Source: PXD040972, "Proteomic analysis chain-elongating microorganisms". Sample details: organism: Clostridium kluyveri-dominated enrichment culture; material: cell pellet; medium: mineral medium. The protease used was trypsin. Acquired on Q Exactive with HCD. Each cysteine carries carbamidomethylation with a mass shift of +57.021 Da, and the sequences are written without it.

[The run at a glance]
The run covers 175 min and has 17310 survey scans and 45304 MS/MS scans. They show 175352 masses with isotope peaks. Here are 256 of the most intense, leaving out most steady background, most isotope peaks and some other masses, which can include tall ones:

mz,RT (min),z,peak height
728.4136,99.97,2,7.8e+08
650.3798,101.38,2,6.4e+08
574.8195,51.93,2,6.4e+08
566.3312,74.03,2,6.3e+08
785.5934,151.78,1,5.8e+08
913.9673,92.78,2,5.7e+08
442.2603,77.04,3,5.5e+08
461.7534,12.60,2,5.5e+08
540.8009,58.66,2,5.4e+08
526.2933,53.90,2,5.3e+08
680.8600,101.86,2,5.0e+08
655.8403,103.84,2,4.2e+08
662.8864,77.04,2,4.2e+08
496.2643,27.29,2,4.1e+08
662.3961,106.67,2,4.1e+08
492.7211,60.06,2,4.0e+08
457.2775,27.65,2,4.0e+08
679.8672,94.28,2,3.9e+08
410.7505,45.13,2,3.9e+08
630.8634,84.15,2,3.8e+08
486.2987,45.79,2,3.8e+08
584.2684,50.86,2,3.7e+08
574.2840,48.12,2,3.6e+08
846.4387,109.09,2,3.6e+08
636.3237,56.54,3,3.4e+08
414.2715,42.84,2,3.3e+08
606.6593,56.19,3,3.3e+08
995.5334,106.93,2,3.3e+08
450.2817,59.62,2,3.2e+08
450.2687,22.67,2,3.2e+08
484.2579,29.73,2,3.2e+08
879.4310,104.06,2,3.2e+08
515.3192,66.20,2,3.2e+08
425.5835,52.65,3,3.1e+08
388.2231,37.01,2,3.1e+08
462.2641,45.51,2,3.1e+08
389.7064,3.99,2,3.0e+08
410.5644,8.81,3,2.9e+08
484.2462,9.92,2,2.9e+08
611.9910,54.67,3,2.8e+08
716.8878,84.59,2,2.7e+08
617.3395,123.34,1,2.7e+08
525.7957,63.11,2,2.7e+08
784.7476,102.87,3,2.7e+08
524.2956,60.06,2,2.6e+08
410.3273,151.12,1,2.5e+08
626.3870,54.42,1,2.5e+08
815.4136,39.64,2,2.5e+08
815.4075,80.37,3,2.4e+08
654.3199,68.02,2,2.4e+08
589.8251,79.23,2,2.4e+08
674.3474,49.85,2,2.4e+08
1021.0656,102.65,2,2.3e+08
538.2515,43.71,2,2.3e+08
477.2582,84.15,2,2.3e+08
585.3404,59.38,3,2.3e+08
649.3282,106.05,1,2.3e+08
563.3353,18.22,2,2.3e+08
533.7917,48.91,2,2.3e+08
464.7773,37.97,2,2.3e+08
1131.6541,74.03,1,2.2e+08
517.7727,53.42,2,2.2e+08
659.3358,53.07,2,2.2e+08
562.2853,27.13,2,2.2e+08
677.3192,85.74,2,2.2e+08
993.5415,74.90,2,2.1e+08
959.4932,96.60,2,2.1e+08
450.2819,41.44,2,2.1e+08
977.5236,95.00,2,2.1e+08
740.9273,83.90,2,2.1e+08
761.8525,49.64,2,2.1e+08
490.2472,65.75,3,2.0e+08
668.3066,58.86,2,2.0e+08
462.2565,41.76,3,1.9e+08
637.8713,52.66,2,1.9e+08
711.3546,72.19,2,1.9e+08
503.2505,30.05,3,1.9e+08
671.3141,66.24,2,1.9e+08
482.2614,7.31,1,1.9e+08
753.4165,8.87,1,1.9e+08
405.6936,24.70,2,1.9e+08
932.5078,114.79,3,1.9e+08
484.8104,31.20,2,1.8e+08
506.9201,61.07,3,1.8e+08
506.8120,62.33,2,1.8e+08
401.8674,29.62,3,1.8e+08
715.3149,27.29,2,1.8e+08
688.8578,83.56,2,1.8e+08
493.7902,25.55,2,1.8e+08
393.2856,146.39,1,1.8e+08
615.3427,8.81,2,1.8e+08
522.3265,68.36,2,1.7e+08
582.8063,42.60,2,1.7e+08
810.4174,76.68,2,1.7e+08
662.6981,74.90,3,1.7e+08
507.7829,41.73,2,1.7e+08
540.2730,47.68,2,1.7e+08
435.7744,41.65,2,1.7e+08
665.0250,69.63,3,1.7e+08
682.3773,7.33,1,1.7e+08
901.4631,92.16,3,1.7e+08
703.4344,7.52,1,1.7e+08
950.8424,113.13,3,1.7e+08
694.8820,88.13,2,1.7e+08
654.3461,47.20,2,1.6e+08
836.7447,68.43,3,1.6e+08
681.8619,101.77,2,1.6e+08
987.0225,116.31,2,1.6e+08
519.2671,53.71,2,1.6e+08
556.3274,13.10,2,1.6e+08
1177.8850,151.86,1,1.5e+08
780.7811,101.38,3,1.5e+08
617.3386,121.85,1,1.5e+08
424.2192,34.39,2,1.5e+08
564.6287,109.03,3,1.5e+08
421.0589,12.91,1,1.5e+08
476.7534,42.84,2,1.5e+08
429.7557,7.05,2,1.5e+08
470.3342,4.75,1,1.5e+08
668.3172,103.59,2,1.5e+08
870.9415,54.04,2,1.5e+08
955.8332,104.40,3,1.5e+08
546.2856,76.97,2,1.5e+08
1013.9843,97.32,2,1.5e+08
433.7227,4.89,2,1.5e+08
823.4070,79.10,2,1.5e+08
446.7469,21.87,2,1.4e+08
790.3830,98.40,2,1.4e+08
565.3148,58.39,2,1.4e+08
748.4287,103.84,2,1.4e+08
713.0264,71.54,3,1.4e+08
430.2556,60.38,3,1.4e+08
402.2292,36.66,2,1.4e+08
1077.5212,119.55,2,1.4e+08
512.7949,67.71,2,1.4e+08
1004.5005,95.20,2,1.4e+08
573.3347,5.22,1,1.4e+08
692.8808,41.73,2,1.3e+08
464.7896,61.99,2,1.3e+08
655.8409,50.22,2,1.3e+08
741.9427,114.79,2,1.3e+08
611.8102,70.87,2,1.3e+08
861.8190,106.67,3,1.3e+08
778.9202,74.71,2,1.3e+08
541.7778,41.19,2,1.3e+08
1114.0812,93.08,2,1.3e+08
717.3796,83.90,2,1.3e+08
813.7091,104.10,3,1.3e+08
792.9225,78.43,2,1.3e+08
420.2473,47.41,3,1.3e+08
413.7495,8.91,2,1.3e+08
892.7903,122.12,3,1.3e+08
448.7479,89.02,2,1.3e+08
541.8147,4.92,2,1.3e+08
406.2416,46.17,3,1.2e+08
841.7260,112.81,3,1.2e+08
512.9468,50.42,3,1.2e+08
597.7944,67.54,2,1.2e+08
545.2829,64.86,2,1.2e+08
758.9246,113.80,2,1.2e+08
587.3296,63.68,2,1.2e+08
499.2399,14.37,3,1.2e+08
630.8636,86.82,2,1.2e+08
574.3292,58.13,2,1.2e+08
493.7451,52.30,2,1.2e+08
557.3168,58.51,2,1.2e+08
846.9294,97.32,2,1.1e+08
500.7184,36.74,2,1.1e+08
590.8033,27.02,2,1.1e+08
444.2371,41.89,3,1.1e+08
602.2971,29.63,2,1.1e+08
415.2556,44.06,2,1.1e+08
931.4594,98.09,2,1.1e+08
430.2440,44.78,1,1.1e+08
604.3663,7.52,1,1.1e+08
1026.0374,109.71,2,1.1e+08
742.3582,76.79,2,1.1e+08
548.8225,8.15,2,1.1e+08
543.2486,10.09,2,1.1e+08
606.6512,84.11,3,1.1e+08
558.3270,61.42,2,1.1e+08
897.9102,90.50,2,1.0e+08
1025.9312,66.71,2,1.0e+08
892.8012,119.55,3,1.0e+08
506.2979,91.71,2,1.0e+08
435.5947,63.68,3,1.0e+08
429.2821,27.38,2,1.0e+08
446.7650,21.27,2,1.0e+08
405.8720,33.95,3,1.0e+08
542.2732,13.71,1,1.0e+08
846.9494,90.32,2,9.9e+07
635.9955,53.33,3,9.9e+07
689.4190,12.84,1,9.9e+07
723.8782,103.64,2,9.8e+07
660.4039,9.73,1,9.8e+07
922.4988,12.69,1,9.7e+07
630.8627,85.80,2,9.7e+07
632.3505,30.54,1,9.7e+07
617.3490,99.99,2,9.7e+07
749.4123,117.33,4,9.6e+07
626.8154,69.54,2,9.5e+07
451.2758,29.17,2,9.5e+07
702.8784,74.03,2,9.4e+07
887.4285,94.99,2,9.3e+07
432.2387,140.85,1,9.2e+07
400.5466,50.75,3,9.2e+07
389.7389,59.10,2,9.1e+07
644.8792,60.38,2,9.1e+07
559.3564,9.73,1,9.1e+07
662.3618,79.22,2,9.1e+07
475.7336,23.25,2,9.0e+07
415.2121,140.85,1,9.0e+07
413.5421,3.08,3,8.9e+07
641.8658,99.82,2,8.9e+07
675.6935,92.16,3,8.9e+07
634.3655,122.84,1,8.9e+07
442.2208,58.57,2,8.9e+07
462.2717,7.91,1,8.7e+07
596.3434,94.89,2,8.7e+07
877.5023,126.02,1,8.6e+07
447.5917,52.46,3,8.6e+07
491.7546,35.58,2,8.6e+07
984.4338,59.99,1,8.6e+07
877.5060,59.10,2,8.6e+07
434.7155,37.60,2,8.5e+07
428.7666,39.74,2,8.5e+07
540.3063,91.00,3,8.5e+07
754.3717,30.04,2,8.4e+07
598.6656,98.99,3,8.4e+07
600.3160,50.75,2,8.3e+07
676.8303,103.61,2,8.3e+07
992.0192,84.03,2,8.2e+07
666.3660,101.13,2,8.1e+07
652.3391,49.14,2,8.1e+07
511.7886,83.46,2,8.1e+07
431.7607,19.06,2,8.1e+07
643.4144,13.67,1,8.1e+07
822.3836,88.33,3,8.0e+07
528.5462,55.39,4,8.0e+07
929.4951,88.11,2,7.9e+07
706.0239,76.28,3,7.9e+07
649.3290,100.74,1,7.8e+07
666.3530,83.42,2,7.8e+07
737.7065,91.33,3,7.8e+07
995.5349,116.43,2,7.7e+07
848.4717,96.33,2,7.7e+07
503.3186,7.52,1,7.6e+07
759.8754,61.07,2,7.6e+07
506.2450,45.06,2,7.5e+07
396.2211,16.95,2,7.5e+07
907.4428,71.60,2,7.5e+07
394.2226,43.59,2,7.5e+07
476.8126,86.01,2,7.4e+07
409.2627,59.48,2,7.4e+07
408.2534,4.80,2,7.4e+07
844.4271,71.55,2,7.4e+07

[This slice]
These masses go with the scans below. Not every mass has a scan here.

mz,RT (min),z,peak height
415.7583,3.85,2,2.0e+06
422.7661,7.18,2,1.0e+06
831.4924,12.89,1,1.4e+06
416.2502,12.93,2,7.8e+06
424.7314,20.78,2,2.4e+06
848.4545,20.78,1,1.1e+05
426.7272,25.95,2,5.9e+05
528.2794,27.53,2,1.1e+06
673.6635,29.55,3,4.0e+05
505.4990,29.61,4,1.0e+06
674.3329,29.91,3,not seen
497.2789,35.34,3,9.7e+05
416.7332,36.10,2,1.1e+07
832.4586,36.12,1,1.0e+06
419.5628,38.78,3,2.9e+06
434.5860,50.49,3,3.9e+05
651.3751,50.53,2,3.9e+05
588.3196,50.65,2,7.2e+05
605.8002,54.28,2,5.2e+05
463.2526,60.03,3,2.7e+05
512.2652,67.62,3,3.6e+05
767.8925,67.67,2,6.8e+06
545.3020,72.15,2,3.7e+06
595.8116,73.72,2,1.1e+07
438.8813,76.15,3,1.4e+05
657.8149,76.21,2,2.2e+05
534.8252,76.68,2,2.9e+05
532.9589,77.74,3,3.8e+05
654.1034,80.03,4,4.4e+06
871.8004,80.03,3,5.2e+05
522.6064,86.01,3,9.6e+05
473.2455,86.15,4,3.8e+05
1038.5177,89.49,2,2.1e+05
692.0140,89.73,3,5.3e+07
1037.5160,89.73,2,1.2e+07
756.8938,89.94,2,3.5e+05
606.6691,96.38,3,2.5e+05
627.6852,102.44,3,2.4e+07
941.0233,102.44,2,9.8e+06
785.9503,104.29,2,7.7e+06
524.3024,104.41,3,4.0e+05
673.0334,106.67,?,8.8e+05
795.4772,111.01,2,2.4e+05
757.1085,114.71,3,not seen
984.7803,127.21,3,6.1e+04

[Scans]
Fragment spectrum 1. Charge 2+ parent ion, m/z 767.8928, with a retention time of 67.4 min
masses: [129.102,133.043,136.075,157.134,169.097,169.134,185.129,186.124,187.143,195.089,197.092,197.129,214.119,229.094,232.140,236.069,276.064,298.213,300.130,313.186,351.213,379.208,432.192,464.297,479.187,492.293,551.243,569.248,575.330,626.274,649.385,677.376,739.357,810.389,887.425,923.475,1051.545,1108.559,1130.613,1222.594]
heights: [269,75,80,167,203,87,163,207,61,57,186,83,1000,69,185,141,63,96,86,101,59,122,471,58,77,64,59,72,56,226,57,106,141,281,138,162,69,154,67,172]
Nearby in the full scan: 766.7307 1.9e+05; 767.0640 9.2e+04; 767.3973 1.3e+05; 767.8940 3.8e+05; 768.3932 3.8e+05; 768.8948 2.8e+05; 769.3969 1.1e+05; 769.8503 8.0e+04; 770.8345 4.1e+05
Marked peaks: y2 (236.07), y4 (432.19), y5 (569.25), y6 (626.27), y7 (739.36), y8 (810.39), y9 (923.48), y11 (1051.55), y12 (1108.56), y13 (1222.59), b2 (214.12), b3 (313.19), b2-NH3 (197.09), a2 (186.12), internal-AI-CO (157.13), internal-PV-CO (169.13), internal-AI (185.13), internal-GH (195.09), internal-PV (197.13), internal-NGG (229.09), internal-IAL (298.21), internal-NGGA (300.13), internal-ALGH (379.21), Imm-C(cam) (133.04)
Possible sequences:
1. VNVNGGAIALGHPVGC | high

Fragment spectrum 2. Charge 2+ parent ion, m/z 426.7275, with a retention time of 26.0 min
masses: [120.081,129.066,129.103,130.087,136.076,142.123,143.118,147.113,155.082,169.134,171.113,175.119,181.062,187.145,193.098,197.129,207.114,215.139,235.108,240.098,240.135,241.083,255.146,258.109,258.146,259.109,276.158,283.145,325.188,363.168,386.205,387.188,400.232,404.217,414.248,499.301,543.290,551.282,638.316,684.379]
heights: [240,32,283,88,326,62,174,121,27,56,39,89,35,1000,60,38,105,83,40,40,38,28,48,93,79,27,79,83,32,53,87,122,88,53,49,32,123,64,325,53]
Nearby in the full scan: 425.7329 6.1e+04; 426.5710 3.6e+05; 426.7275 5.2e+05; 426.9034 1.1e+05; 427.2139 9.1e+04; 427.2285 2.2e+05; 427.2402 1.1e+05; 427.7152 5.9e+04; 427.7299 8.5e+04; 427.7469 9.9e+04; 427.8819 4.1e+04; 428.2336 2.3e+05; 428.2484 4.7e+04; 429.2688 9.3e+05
Marked peaks: y1 (147.11), y2 (276.16), y3 (404.22), y4 (551.28), y5 (638.32), b2 (215.14), y1-H2O (129.10), y1-NH3 (130.09), y2-H2O (258.15), y3-H2O (386.21), y3-NH3 (387.19), b2-H2O (197.13), a2 (187.15), internal-SF-CO (207.11), internal-SF (235.11), internal-QE-H2O (240.10), internal-QE (258.11), internal-SFQ (363.17), Imm-F (120.08)
Possible sequences:
1. TLSFQEK | high

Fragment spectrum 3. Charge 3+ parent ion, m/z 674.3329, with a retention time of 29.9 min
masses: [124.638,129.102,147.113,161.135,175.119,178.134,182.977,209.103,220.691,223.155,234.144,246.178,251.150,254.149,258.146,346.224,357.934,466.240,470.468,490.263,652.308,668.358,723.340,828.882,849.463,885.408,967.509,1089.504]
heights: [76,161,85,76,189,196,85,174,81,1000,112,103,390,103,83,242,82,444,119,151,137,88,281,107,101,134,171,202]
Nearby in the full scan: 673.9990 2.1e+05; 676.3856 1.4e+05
Marked peaks: y1 (175.12), y4 (466.24), y6 (652.31), y7 (723.34), y11 (1089.50), b2 (251.15), b3-H2O (346.22), a2 (223.16), internal-AH (209.10)
Possible sequences:
1. HILTAHEQGATHAADGYAR via the M+2 peak | fairly high

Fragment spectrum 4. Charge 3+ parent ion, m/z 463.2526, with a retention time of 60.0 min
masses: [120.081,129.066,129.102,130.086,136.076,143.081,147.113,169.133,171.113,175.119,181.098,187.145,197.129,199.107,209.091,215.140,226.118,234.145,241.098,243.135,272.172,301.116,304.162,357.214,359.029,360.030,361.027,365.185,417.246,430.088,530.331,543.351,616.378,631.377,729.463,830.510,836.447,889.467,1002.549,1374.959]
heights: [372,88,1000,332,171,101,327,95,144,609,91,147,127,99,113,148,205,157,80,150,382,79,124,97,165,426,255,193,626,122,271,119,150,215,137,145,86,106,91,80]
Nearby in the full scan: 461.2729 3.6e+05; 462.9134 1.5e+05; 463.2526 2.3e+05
Marked peaks: y1 (175.12), y2 (304.16), y3 (417.25), y4 (530.33), y5 (631.38), y7 (889.47), y8 (1002.55), b2 (143.08), internal-DKL (357.21)
Possible sequences:
1. AADKLEETILER | high

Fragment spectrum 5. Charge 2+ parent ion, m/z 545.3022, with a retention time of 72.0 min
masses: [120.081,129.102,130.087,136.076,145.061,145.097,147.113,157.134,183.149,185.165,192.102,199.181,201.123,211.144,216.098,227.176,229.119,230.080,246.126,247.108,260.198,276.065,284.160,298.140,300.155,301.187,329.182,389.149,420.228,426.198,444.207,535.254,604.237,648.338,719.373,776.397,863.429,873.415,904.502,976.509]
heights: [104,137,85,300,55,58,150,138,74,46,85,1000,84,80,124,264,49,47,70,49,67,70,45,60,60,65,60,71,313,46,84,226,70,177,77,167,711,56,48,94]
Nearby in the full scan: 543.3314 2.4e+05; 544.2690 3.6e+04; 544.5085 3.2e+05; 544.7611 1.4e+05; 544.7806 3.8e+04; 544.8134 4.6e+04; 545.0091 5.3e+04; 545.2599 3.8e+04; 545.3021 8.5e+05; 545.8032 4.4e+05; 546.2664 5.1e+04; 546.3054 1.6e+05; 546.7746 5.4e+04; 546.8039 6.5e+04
Marked peaks: y1 (147.11), y2 (260.20), y3 (420.23), y4 (535.25), y5 (648.34), y6 (719.37), y7 (776.40), y8 (863.43), y9 (976.51), b2 (227.18), y1-H2O (129.10), y1-NH3 (130.09), a2 (199.18), internal-SG (145.06), internal-LS (201.12), internal-SGA (216.10), internal-LD (229.12), internal-DC (276.07), internal-ALD (300.16), internal-LSGA (329.18), internal-LDC (389.15)
Possible sequences:
1. LLSGALDCLK | high

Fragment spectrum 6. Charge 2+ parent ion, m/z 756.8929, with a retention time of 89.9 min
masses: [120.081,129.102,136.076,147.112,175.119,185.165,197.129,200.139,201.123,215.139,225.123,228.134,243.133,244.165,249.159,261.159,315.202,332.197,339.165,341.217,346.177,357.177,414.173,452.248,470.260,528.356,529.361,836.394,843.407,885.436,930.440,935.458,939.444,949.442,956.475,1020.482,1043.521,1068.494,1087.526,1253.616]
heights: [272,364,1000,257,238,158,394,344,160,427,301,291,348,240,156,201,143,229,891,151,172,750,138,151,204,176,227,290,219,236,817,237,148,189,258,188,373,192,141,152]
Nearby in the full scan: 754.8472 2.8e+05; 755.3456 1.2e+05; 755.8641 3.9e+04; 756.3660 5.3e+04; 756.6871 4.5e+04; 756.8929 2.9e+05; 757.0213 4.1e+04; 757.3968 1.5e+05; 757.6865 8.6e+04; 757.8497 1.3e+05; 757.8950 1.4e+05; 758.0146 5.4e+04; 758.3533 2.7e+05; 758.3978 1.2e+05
Marked peaks: y1 (147.11), y2 (244.17), y3 (315.20), y7 (843.41), y8 (930.44), y9 (1043.52), b2 (243.13), b3 (357.18), b4 (470.26), y1-H2O (129.10), y11-NH3 (1253.62), b2-H2O (225.12), b3-H2O (339.17), b4-H2O (452.25), a2 (215.14), internal-LN-CO (200.14), internal-IS (201.12), internal-LN (228.13), internal-LNL (341.22), internal-NNNA (414.17)
Possible sequences:
1. ELNLISWNNNAPK | high

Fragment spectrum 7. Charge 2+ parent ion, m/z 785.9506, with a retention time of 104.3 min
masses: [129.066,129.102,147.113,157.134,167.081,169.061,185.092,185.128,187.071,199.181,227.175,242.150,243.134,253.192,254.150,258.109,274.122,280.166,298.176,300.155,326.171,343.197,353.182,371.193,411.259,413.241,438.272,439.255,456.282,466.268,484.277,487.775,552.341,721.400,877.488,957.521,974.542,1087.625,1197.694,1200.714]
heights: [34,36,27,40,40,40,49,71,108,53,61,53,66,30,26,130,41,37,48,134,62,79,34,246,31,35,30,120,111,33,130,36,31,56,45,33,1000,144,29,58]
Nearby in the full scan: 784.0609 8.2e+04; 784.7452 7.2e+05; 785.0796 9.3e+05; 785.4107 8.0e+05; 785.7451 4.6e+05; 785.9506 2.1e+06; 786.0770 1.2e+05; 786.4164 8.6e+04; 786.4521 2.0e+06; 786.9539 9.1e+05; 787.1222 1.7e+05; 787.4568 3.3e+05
Marked peaks: y6 (721.40), y8 (877.49), y9 (974.54), y9²⁺ (487.78), y10 (1087.63), y11 (1200.71), b2 (185.13), b3 (242.15), b4 (371.19), b5 (484.28), y9-NH3 (957.52), b4-H2O (353.18), b5-H2O (466.27), a2 (157.13), a4 (343.20), a5 (456.28), internal-AG (129.07), internal-GE-H2O (169.06), internal-GE (187.07), internal-LL-CO (199.18), internal-LL (227.18), internal-EL (243.13), internal-PGV (254.15), internal-AGE (258.11), internal-GEL (300.16), internal-GELL (413.24)
Possible sequences:
1. IAGELLPGVFQVTAR | high

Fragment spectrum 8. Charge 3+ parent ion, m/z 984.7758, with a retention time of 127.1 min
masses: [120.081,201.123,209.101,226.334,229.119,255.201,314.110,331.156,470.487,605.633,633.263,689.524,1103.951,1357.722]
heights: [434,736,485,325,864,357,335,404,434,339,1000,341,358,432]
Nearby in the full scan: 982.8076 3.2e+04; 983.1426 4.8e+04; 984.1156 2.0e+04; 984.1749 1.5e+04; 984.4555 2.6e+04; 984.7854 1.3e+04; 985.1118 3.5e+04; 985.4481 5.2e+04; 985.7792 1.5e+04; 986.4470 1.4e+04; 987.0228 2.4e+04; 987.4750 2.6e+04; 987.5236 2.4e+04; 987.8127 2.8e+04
Marked peaks: y5 (633.26), b2 (229.12), a2 (201.12), internal-AH (209.10), Imm-F (120.08)
Possible sequences:
1. DLIADSTEAMAMAHAFDALVM[+15.9949]VPNCDK | very low
2. DLIADSTEAM[+15.9949]AMAHAFDALVMVPNCDK | very low
3. DLIADSTEAMAM[+15.9949]AHAFDALVMVPNCDK | very low

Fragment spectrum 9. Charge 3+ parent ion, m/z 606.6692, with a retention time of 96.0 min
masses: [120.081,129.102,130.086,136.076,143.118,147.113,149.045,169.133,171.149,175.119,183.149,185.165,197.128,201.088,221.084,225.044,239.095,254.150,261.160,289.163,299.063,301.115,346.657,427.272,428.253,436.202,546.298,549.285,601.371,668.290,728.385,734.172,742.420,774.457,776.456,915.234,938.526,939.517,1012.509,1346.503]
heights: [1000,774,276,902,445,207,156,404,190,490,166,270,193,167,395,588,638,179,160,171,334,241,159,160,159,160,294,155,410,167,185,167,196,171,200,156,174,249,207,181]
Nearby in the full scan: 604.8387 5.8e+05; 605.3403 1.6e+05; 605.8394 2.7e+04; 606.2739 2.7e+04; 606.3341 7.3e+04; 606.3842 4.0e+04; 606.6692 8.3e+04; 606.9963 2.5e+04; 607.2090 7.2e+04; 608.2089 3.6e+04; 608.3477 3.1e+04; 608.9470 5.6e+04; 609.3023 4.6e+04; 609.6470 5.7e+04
Marked peaks: no assignments
Possible sequences: unidentified

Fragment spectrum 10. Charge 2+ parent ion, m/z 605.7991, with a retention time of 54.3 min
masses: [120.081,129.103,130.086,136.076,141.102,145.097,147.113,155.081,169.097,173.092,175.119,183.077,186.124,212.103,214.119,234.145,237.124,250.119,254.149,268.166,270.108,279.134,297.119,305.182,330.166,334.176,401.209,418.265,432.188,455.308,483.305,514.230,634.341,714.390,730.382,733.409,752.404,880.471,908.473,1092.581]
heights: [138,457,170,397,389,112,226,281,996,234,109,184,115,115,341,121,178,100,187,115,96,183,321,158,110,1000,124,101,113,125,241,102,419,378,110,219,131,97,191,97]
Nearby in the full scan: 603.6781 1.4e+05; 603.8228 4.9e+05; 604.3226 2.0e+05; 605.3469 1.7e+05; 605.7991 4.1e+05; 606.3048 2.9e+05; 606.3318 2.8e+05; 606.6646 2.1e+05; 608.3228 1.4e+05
Marked peaks: y1 (147.11), y2 (234.15), y3 (305.18), y4 (418.27), y6 (634.34), y7 (733.41), y1-H2O (129.10), y1-NH3 (130.09), b2-H2O (183.08), b3-H2O (297.12), a2 (173.09), internal-SEL (330.17), Imm-Y (136.08)
Possible sequences:
1. EANYVSELASK | high

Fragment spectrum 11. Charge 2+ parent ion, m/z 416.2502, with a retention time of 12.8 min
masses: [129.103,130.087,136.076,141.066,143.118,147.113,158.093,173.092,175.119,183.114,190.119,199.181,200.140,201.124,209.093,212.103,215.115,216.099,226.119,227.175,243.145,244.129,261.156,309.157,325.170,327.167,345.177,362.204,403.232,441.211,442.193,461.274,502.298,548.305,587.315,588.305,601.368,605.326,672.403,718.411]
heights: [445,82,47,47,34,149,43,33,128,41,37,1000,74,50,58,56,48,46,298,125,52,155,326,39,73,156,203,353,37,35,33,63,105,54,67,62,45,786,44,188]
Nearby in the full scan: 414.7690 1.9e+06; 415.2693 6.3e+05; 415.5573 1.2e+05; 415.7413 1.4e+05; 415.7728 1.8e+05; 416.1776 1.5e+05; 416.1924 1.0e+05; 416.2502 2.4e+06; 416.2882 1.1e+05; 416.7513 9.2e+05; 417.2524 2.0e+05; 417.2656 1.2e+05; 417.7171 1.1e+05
Marked peaks: y1 (147.11), y2 (261.16), y3 (362.20), y4 (461.27), y5 (548.31), y6 (605.33), y7 (718.41), b2 (227.18), y1-H2O (129.10), y1-NH3 (130.09), y2-H2O (243.15), y2-NH3 (244.13), y3-NH3 (345.18), y6-H2O (587.32), y6-NH3 (588.31), a2 (199.18), internal-VT-H2O (183.11), internal-VT (201.12), internal-TN (216.10)
Possible sequences:
1. IIGSVTNK | high

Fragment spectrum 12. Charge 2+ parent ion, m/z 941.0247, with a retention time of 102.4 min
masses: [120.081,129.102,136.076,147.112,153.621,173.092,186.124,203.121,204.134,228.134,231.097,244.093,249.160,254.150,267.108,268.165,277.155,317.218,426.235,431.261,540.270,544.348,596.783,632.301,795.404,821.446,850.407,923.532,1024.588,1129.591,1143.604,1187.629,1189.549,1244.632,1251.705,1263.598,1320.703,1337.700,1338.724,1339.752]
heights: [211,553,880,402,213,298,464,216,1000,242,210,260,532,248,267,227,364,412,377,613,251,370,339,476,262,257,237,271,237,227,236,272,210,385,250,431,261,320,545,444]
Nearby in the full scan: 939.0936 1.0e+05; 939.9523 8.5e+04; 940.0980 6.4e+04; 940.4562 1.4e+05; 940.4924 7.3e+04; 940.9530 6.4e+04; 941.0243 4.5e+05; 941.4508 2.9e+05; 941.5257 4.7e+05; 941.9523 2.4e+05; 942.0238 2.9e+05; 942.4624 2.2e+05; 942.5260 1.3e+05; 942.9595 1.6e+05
Marked peaks: y1 (147.11), y2 (204.13), y3 (317.22), y4 (431.26), y5 (544.35), y8 (923.53), y9 (1024.59), y11 (1251.71), y12 (1338.72), b2 (173.09), b13 (1337.70), y1-H2O (129.10), y2-H2O (186.12), b3-H2O (268.17), b5-H2O (426.24)
Possible sequences:
1. ATIGTVSNLTHEIINIGK | high

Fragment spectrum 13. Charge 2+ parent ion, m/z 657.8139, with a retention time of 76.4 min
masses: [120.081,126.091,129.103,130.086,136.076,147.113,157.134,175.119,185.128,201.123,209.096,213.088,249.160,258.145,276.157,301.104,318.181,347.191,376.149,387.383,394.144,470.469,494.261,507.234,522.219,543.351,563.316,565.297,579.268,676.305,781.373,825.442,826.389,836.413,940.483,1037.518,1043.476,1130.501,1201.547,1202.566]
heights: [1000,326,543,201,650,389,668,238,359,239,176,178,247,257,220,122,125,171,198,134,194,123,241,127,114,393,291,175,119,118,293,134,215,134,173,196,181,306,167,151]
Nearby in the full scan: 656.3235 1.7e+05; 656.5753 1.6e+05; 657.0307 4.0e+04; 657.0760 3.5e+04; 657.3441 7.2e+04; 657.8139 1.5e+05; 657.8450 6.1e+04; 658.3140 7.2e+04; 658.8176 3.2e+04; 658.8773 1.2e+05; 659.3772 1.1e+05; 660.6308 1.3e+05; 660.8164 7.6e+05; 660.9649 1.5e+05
Marked peaks: y1 (147.11), y2 (276.16), y3 (347.19), y4 (494.26), y5 (565.30), y7 (781.37), y9 (1043.48), y10 (1130.50), y11 (1201.55), b2 (185.13), y1-H2O (129.10), y1-NH3 (130.09), y2-H2O (258.15), a2 (157.13), Imm-F (120.08)
Possible sequences:
1. IASDFTDAFAEK | high

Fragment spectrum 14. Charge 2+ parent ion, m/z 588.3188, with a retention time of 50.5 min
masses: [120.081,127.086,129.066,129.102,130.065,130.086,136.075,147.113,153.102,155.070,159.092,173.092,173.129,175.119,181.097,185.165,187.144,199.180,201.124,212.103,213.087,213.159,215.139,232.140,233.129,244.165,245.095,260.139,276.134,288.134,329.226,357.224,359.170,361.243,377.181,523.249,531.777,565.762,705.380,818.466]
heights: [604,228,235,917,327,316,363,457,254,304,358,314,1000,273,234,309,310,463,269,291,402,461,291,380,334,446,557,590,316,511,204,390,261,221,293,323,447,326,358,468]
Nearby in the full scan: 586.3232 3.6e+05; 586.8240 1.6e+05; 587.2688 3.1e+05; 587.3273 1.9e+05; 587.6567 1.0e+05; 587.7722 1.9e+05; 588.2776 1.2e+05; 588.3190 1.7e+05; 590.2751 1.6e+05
Marked peaks: y1 (147.11), y2 (244.17), y5²⁺ (260.14), y7 (705.38), y8 (818.47), y10²⁺ (531.78), y1-H2O (129.10), y1-NH3 (130.09)
Possible sequences:
1. IPM[+15.9949]ISVSTSPK | high

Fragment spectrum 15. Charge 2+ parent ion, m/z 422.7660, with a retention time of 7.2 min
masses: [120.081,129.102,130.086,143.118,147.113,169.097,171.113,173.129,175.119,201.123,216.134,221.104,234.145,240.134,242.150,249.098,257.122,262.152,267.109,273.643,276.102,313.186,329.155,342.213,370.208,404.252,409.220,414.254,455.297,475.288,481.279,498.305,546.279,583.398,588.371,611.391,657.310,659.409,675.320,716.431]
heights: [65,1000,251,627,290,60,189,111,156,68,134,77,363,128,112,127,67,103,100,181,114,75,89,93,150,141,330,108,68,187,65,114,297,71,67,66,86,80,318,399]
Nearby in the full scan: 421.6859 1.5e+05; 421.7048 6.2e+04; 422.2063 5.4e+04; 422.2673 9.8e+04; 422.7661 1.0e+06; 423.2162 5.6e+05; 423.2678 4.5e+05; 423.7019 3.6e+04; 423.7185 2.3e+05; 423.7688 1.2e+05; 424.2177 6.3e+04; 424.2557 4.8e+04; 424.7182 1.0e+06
Marked peaks: y1 (147.11), y2 (234.15), y4 (404.25), y5 (475.29), y6 (588.37), y7 (659.41), y8 (716.43), b6 (498.31), b7 (611.39), y1-H2O (129.10), y1-NH3 (130.09), y2-H2O (216.13), b2-NH3 (169.10), b3-NH3 (240.13), b6-NH3 (481.28), prec-NH3²⁺ (414.25), internal-GAI (242.15), internal-GAIA (313.19)
Possible sequences:
1. KGAIAGISK | high

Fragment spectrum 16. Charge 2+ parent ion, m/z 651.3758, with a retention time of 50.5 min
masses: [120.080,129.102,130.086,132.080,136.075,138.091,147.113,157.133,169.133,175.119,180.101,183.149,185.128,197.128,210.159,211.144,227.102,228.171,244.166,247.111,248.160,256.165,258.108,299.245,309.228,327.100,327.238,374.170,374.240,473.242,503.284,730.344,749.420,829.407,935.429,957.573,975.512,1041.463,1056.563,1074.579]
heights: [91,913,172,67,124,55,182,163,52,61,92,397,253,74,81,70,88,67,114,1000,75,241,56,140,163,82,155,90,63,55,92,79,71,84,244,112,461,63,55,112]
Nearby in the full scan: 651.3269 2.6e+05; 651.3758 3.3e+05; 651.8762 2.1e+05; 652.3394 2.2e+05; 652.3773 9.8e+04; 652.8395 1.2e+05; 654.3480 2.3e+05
Marked peaks: y1 (147.11), y3 (374.24), y4 (503.28), y6 (749.42), y8 (975.51), y9 (1074.58), b2 (228.17), b3 (327.24), b9 (1056.56), y1-H2O (129.10), y1-NH3 (130.09), b2-H2O (210.16), b2-NH3 (211.14), b3-H2O (309.23), a3 (299.25), internal-PEF (374.17), internal-VPEF (473.24), internal-PEFVEQ (730.34), Imm-F (120.08)
Possible sequences:
1. KVVPEFVEQVK | high

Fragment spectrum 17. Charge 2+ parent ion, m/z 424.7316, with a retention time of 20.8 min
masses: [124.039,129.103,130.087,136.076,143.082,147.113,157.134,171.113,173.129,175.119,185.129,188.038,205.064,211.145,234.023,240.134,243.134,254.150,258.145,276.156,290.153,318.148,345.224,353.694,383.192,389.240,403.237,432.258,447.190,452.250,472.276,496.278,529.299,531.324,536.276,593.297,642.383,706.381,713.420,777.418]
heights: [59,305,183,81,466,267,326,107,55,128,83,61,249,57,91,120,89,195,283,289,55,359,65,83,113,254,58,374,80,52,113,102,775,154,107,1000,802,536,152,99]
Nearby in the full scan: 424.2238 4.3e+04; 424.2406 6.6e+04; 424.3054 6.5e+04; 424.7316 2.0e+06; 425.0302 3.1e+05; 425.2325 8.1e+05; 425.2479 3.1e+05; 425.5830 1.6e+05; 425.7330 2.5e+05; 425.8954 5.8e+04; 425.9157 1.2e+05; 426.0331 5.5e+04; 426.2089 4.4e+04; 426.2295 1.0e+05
Marked peaks: y1 (147.11), y2 (276.16), y3 (389.24), y4 (536.28), y5 (593.30), y6 (706.38), y6²⁺ (353.69), y7 (777.42), b2 (143.08), y1-H2O (129.10), y1-NH3 (130.09), y2-H2O (258.15), y4-CH4SO (472.28), y5-CH4SO (529.30), y6-CH4SO (642.38), y7-CH4SO (713.42), internal-AL-CO (157.13), internal-LG (171.11), internal-AL (185.13), internal-GM[+15.9949] (205.06), internal-IE (243.13), internal-LGM[+15.9949] (318.15), internal-GM[+15.9949]IE (447.19)
Possible sequences:
1. AALGM[+15.9949]IEK | high

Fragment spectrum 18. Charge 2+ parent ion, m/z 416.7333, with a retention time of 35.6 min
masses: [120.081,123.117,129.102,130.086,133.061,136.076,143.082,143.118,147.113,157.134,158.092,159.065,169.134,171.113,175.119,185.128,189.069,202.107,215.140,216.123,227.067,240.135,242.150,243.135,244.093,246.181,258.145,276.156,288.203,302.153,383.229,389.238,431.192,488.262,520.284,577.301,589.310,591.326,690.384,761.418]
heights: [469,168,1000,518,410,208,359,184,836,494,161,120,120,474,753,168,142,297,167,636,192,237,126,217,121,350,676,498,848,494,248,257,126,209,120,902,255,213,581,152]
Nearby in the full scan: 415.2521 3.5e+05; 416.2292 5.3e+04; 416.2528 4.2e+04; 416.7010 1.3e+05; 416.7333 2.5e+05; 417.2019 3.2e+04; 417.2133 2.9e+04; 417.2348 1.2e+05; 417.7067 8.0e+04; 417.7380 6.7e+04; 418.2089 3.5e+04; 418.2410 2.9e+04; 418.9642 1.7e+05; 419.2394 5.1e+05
Compared with scan 17, the neutral mass is about 16.00 Da lighter. Recurring here: scan 17's b2, y1, y2 and y3. Moved by the same mass: that scan's y4 to 520.28, y5 to 577.30, y6 to 690.38, y7 to 761.42.
Marked peaks: y1 (147.11), y2 (276.16), y3 (389.24), y4 (520.28), y5 (577.30), y6 (690.38), y7 (761.42), b2 (143.08), y1-H2O (129.10), y1-NH3 (130.09), y2-H2O (258.15), internal-ALG (242.15), internal-LGM (302.15)
Possible sequences:
1. AALGMIEK | high

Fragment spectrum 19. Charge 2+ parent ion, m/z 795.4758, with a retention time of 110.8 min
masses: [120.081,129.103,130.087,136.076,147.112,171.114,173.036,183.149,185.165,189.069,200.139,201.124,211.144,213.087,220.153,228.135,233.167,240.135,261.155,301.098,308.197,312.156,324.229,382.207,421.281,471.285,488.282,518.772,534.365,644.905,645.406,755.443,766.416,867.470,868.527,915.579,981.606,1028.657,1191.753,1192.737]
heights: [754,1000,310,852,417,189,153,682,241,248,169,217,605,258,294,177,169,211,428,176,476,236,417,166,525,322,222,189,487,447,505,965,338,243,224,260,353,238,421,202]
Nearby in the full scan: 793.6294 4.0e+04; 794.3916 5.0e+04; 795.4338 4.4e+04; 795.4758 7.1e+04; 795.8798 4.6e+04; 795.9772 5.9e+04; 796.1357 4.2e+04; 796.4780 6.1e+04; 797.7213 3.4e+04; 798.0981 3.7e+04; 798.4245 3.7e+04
Marked peaks: y1 (147.11), y2 (261.16), y4 (488.28), y7 (755.44), y8 (868.53), y9 (981.61), y11 (1191.75), y12²⁺ (644.91), b2 (189.07), y1-H2O (129.10), y1-NH3 (130.09), internal-LPP (308.20), internal-PII (324.23), internal-PAVN (382.21), internal-LPPI (421.28), internal-PPIIL (534.37), y12²⁺+i (645.41)
Possible sequences:
1. MGLPPIILPAVNINK | high

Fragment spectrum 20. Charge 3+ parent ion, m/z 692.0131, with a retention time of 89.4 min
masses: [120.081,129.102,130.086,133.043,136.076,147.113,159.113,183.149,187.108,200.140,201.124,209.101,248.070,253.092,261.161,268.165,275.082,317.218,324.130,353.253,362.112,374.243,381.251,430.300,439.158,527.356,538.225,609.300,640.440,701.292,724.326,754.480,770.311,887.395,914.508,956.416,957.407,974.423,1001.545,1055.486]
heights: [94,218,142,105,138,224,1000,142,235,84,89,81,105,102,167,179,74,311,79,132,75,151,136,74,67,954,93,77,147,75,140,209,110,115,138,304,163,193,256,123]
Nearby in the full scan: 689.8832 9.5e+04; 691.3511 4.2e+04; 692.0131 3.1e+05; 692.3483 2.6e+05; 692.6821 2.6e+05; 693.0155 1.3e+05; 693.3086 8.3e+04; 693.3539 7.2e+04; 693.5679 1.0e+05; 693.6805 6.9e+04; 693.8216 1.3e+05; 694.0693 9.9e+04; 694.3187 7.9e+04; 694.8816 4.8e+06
Marked peaks: y1 (147.11), y3 (317.22), y3²⁺ (159.11), y4 (430.30), y5 (527.36), y6 (640.44), y7 (754.48), y8 (914.51), y9 (1001.55), b2 (187.11), b6 (609.30), b7 (724.33), b8 (887.40), b9 (974.42), y1-H2O (129.10), y1-NH3 (130.09), b3-H2O (268.17), b9-H2O (956.42), b10-H2O (1055.49), internal-AH (209.10), internal-SC (248.07), internal-HD (253.09), internal-CN (275.08), internal-DAH (324.13), internal-SCN (362.11), internal-LPIG (381.25), internal-DAHD (439.16), Imm-C(cam) (133.04), Imm-Y (136.08)
Possible sequences:
1. SVVDAHDYSVSCNLPIGLK | high

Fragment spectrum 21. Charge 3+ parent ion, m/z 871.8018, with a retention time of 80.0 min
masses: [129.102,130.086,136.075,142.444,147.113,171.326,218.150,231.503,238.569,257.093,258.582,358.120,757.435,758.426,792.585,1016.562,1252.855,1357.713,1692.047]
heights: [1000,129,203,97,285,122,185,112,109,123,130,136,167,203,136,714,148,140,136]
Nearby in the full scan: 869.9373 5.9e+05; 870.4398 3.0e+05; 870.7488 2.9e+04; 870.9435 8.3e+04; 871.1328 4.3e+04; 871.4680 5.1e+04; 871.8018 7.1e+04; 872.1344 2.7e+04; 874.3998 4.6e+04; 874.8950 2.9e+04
Marked peaks: y1 (147.11), y2 (218.15), y10 (1016.56), b2²⁺ (129.10), y1-NH3 (130.09), Imm-Y (136.08)
Possible sequences:
1. KKEVVFDTDEYIKPGTTVETLAK via the M+2 peak | low

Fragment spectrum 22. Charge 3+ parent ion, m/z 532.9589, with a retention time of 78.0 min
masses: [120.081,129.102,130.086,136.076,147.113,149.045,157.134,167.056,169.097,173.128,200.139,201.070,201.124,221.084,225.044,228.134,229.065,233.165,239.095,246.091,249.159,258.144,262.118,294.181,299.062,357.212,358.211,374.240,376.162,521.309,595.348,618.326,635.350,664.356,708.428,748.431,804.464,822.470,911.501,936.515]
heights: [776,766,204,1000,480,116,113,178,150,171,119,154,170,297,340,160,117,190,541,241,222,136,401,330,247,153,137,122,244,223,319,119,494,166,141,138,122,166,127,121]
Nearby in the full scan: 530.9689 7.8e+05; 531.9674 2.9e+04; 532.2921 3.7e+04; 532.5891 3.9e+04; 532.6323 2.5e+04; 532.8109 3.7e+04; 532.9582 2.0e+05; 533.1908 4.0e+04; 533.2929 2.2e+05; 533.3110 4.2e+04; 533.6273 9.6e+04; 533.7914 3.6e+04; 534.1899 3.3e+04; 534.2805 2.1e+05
Marked peaks: y1 (147.11), y3 (374.24), y4 (521.31), y5 (635.35), y6 (748.43), y7 (911.50), b3 (357.21), y1-H2O (129.10), y1-NH3 (130.09), y5-NH3 (618.33), internal-NFN (376.16), Imm-F (120.08), Imm-Y (136.08)
Possible sequences:
1. VKETVEYINFNIK | medium

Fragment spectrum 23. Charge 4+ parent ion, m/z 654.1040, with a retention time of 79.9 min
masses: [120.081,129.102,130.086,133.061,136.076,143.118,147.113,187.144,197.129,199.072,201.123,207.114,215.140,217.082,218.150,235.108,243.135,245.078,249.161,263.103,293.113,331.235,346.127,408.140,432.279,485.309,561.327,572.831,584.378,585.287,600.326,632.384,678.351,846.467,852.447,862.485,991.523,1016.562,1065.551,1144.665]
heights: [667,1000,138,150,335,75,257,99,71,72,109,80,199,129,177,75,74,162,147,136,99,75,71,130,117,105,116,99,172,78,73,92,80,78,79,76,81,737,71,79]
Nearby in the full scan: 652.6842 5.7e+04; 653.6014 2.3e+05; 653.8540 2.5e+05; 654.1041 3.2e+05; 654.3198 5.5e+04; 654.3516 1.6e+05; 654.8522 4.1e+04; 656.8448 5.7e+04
Marked peaks: y1 (147.11), y2 (218.15), y3 (331.24), y4 (432.28), y5 (561.33), y8 (862.49), y10 (1016.56), y11 (1144.67), y11²⁺ (572.83), b2²⁺ (129.10), b4 (485.31), b5 (584.38), b7 (846.47), y1-NH3 (130.09), y2-NH3 (201.12), internal-TL-CO (187.14), internal-TL-H2O (197.13), internal-DT-H2O (199.07), internal-TL (215.14), internal-DT (217.08), internal-FD-CO (235.11), internal-DE (245.08), internal-FD (263.10), internal-EY (293.11), internal-TDE (346.13), internal-DEY (408.14), internal-PGTTVE (585.29), Imm-F (120.08), Imm-Y (136.08)
Possible sequences:
1. KKEVVFDTDEYIKPGTTVETLAK via the M+2 peak | high

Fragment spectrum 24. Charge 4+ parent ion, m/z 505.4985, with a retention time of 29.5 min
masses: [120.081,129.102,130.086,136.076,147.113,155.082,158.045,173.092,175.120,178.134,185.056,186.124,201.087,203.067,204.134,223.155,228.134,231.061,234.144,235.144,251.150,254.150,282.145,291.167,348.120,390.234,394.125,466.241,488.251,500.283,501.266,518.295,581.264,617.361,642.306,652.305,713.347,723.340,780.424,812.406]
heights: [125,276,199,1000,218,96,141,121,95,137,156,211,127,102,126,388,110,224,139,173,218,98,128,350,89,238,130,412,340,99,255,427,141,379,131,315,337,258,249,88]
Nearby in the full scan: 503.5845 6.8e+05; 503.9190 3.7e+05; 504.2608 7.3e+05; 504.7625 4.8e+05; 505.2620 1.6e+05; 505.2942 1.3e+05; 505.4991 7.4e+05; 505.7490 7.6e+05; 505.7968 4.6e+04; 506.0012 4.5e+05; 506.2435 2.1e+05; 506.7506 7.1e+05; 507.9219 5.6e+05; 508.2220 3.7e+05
Marked peaks: y1 (175.12), y4 (466.24), y5 (581.26), y6 (652.31), y7 (723.34), b2 (251.15), a2 (223.16), Imm-Y (136.08)
Possible sequences:
1. HILTAHEQGATHAADGYAR | fairly high

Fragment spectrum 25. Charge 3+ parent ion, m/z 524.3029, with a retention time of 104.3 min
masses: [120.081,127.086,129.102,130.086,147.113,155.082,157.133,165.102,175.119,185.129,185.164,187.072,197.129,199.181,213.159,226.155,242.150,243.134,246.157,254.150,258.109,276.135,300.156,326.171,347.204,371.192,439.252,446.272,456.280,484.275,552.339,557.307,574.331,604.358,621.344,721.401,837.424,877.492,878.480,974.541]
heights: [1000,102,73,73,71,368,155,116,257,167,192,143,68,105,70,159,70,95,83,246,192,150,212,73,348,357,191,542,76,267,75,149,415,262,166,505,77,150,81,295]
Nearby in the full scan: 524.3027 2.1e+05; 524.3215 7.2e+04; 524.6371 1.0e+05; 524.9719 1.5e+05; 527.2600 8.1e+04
Same neutral mass as scan 7, in a different charge state and at about the same time. Shared peaks include that scan's b2, b3, b4, b5, y6, y8 and y9.
Marked peaks: y1 (175.12), y2 (246.16), y3 (347.20), y4 (446.27), y5 (574.33), y6 (721.40), y8 (877.49), y8²⁺ (439.25), y9 (974.54), b2 (185.13), b3 (242.15), b4 (371.19), b5 (484.28), y3-H2O²⁺ (165.10), y5-NH3 (557.31), a2 (157.13), a5 (456.28), internal-PG-CO (127.09), internal-PG (155.08), internal-GE (187.07), internal-EL (243.13), internal-PGV (254.15), internal-AGE (258.11), internal-FQ (276.14), internal-GEL (300.16), Imm-F (120.08)
Possible sequences:
1. IAGELLPGVFQVTAR | high

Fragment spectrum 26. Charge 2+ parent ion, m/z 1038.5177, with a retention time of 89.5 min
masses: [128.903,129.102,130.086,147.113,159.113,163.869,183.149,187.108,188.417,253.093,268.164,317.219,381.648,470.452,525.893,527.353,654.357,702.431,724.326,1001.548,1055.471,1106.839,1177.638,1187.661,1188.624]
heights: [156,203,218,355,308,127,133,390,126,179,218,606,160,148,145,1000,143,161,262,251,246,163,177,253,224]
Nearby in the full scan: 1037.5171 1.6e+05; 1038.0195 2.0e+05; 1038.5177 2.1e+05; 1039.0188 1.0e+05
Marked peaks: y1 (147.11), y3 (317.22), y5 (527.35), y9 (1001.55), b2 (187.11), b7 (724.33), y1-H2O (129.10), y1-NH3 (130.09), b3-H2O (268.16), b10-H2O (1055.47), a2 (159.11), internal-HD (253.09)
Possible sequences:
1. SVVDAHDYSVSCNLPIGLK via the M+2 peak | fairly high

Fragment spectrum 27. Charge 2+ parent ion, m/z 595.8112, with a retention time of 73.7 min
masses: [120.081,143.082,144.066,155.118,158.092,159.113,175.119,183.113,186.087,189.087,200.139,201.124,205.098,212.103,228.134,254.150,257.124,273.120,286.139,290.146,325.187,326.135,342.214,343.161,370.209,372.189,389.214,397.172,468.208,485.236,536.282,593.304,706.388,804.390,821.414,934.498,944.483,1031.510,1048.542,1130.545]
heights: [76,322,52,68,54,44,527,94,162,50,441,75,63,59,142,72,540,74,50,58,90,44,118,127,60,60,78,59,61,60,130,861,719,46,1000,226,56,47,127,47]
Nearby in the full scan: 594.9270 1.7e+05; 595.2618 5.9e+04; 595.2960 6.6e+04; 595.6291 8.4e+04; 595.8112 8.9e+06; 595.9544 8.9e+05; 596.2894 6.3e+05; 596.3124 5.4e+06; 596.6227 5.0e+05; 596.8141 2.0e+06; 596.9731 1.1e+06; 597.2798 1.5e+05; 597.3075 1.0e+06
Marked peaks: y1 (175.12), y2 (290.15), y3 (389.21), y4 (536.28), y5 (593.30), y6 (706.39), y7 (821.41), y8 (934.50), y9 (1048.54), b2 (143.08), b3 (257.12), b4 (370.21), b5 (485.24), y1-NH3 (158.09), y2-NH3 (273.12), y3-NH3 (372.19), y7-NH3 (804.39), y9-NH3 (1031.51), b5-NH3 (468.21), a4 (342.21), internal-AN (186.09), internal-NI-CO (200.14), internal-GF (205.10), internal-NI (228.13), internal-DIG (286.14), internal-NID (343.16), Imm-F (120.08)
Possible sequences:
1. AANIDIGFVDR | high

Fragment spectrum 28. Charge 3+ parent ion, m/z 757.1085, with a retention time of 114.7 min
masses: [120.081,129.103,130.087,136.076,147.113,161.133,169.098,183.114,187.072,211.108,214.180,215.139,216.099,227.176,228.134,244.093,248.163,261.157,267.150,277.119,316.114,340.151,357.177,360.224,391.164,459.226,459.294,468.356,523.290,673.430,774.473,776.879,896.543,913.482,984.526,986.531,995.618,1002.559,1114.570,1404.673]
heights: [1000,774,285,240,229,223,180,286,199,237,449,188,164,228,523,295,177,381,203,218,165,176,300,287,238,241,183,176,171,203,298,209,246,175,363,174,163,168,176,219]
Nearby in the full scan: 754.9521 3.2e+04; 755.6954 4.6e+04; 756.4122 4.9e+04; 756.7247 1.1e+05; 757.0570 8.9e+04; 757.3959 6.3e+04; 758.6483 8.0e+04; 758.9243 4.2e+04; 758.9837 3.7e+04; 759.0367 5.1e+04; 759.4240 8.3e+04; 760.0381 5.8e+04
Marked peaks: y1 (147.11), y2 (261.16), y3 (360.22), y4 (459.29), y6 (673.43), y7 (774.47), b4 (468.36), b8 (896.54), b9 (995.62), y1-H2O (129.10), y1-NH3 (130.09), internal-AED (316.11)
Possible sequences:
1. KLLIIAEDVEGEALTTLVVNK via the M+1 peak | fairly high

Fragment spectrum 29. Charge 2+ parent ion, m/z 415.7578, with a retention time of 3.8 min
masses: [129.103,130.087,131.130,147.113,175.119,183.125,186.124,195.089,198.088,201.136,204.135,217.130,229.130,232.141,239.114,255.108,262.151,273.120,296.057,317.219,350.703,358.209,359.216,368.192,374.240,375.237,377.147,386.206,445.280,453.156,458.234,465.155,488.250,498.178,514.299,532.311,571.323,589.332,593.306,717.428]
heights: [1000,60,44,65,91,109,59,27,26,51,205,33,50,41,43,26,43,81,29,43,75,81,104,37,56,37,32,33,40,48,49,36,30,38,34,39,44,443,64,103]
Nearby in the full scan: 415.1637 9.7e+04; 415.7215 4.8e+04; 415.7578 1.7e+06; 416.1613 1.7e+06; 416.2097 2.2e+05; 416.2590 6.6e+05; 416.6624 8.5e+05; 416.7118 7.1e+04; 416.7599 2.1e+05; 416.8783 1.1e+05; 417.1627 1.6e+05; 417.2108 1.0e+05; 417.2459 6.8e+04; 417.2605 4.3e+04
Marked peaks: y1 (147.11), y2 (204.14), y3 (317.22), y4 (374.24), y5 (445.28), y6 (532.31), y7 (589.33), y8 (717.43), y8²⁺ (359.22), b6 (514.30), y1-H2O (129.10), y1-NH3 (130.09), y2-H2O (186.12), y7-H2O (571.32), y8-NH3²⁺ (350.70), internal-GSAG (273.12)
Possible sequences:
1. IKGSAGIGK | high

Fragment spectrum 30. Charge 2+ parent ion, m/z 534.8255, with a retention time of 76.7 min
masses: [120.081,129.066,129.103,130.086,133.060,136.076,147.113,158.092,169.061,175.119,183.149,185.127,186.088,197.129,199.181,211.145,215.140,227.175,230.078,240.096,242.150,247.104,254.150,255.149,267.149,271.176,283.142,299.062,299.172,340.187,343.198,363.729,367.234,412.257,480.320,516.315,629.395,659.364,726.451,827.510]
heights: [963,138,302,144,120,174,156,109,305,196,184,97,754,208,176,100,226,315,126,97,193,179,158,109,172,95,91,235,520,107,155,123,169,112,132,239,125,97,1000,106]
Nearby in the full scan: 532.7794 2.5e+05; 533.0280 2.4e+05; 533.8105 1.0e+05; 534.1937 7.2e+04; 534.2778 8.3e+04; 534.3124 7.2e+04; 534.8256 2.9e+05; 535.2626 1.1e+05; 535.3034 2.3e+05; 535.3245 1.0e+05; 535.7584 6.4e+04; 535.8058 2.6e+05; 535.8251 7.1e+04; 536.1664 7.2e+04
Marked peaks: y1 (175.12), y4 (516.32), y5 (629.40), y6 (726.45), y6²⁺ (363.73), b2 (129.07), b3 (242.15), b4 (343.20), y1-NH3 (158.09), y2-NH3 (271.18), internal-PIE (340.19)
Possible sequences:
1. AGLTPIEVLR | high

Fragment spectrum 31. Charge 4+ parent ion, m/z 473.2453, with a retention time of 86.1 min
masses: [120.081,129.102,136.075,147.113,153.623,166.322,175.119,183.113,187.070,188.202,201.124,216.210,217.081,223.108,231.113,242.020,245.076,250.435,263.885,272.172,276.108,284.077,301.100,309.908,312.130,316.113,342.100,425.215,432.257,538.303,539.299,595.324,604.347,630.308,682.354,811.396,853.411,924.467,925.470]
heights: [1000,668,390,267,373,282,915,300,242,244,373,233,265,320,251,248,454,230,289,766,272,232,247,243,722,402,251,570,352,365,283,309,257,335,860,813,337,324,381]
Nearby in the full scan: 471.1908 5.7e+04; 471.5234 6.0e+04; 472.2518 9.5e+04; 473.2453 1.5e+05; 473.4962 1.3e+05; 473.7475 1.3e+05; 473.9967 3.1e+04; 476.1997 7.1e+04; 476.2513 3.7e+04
Marked peaks: y1 (175.12), y3 (432.26), y4 (595.32), y5 (682.35), y6 (811.40), b2 (201.12), b4 (425.22), b5 (538.30), b2-H2O (183.11), internal-SSH (312.13), internal-DEA (316.11), Imm-Y (136.08)
Possible sequences:
1. ISSHIIDEALESYKER | high

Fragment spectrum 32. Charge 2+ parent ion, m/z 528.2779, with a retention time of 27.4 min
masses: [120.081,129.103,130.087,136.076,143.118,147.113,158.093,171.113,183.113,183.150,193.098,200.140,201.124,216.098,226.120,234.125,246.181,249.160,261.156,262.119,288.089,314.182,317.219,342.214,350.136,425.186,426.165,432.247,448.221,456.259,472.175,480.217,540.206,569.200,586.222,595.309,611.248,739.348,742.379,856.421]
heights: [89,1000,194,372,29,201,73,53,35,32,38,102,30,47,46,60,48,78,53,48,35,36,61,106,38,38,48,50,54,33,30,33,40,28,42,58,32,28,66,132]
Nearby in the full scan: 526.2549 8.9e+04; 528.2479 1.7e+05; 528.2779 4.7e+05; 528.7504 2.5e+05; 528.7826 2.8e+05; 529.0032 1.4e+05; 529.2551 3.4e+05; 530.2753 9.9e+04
Marked peaks: y1 (147.11), y2 (246.18), y3 (317.22), y4 (432.25), y5 (595.31), y6 (742.38), y7 (856.42), b2 (200.14), b3 (314.18), b6 (739.35), y1-H2O (129.10), y1-NH3 (130.09), b2-NH3 (183.11), internal-AV-CO (143.12), internal-AV (171.11), internal-NF-CO (234.13), internal-NF (262.12), internal-YDA (350.14), internal-NFY (425.19), internal-FYD (426.17), internal-NFYD (540.21), Imm-F (120.08), Imm-Y (136.08)
Possible sequences:
1. AKNFYDAVK | high

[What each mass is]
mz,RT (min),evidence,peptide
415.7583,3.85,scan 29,IKGSAGIGK
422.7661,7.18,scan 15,KGAIAGISK
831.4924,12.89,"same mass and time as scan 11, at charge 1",IIGSVTNK
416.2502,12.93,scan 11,IIGSVTNK
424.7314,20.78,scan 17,AALGM[+15.9949]IEK
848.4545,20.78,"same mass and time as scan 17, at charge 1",AALGM[+15.9949]IEK
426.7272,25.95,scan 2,TLSFQEK
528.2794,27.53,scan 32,AKNFYDAVK
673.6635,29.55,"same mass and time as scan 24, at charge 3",HILTAHEQGATHAADGYAR
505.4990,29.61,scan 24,HILTAHEQGATHAADGYAR
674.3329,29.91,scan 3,HILTAHEQGATHAADGYAR via the M+2 peak
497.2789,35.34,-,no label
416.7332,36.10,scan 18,AALGMIEK
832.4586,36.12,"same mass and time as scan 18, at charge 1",AALGMIEK
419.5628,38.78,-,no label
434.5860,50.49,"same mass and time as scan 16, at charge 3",KVVPEFVEQVK
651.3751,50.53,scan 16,KVVPEFVEQVK
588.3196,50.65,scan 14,IPM[+15.9949]ISVSTSPK
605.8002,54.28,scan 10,EANYVSELASK
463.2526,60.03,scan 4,AADKLEETILER
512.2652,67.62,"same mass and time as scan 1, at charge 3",VNVNGGAIALGHPVGC
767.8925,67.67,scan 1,VNVNGGAIALGHPVGC
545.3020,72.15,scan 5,LLSGALDCLK
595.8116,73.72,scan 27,AANIDIGFVDR
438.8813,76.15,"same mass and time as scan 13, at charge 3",IASDFTDAFAEK
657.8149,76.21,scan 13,IASDFTDAFAEK
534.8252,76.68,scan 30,AGLTPIEVLR
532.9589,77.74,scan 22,VKETVEYINFNIK (uncertain)
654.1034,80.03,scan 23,KKEVVFDTDEYIKPGTTVETLAK via the M+2 peak
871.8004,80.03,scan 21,KKEVVFDTDEYIKPGTTVETLAK via the M+2 peak (uncertain)
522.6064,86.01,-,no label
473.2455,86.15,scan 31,ISSHIIDEALESYKER
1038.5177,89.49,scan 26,SVVDAHDYSVSCNLPIGLK via the M+2 peak
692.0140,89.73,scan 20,SVVDAHDYSVSCNLPIGLK
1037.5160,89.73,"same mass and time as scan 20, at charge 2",SVVDAHDYSVSCNLPIGLK
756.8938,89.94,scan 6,ELNLISWNNNAPK
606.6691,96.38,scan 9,no label
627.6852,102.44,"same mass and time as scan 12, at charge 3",ATIGTVSNLTHEIINIGK
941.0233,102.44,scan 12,ATIGTVSNLTHEIINIGK
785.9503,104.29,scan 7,IAGELLPGVFQVTAR
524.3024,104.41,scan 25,IAGELLPGVFQVTAR
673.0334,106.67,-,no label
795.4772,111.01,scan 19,MGLPPIILPAVNINK
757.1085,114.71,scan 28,KLLIIAEDVEGEALTTLVVNK via the M+1 peak
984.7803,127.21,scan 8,DLIADSTEAMAMAHAFDALVM[+15.9949]VPNCDK (only a guess)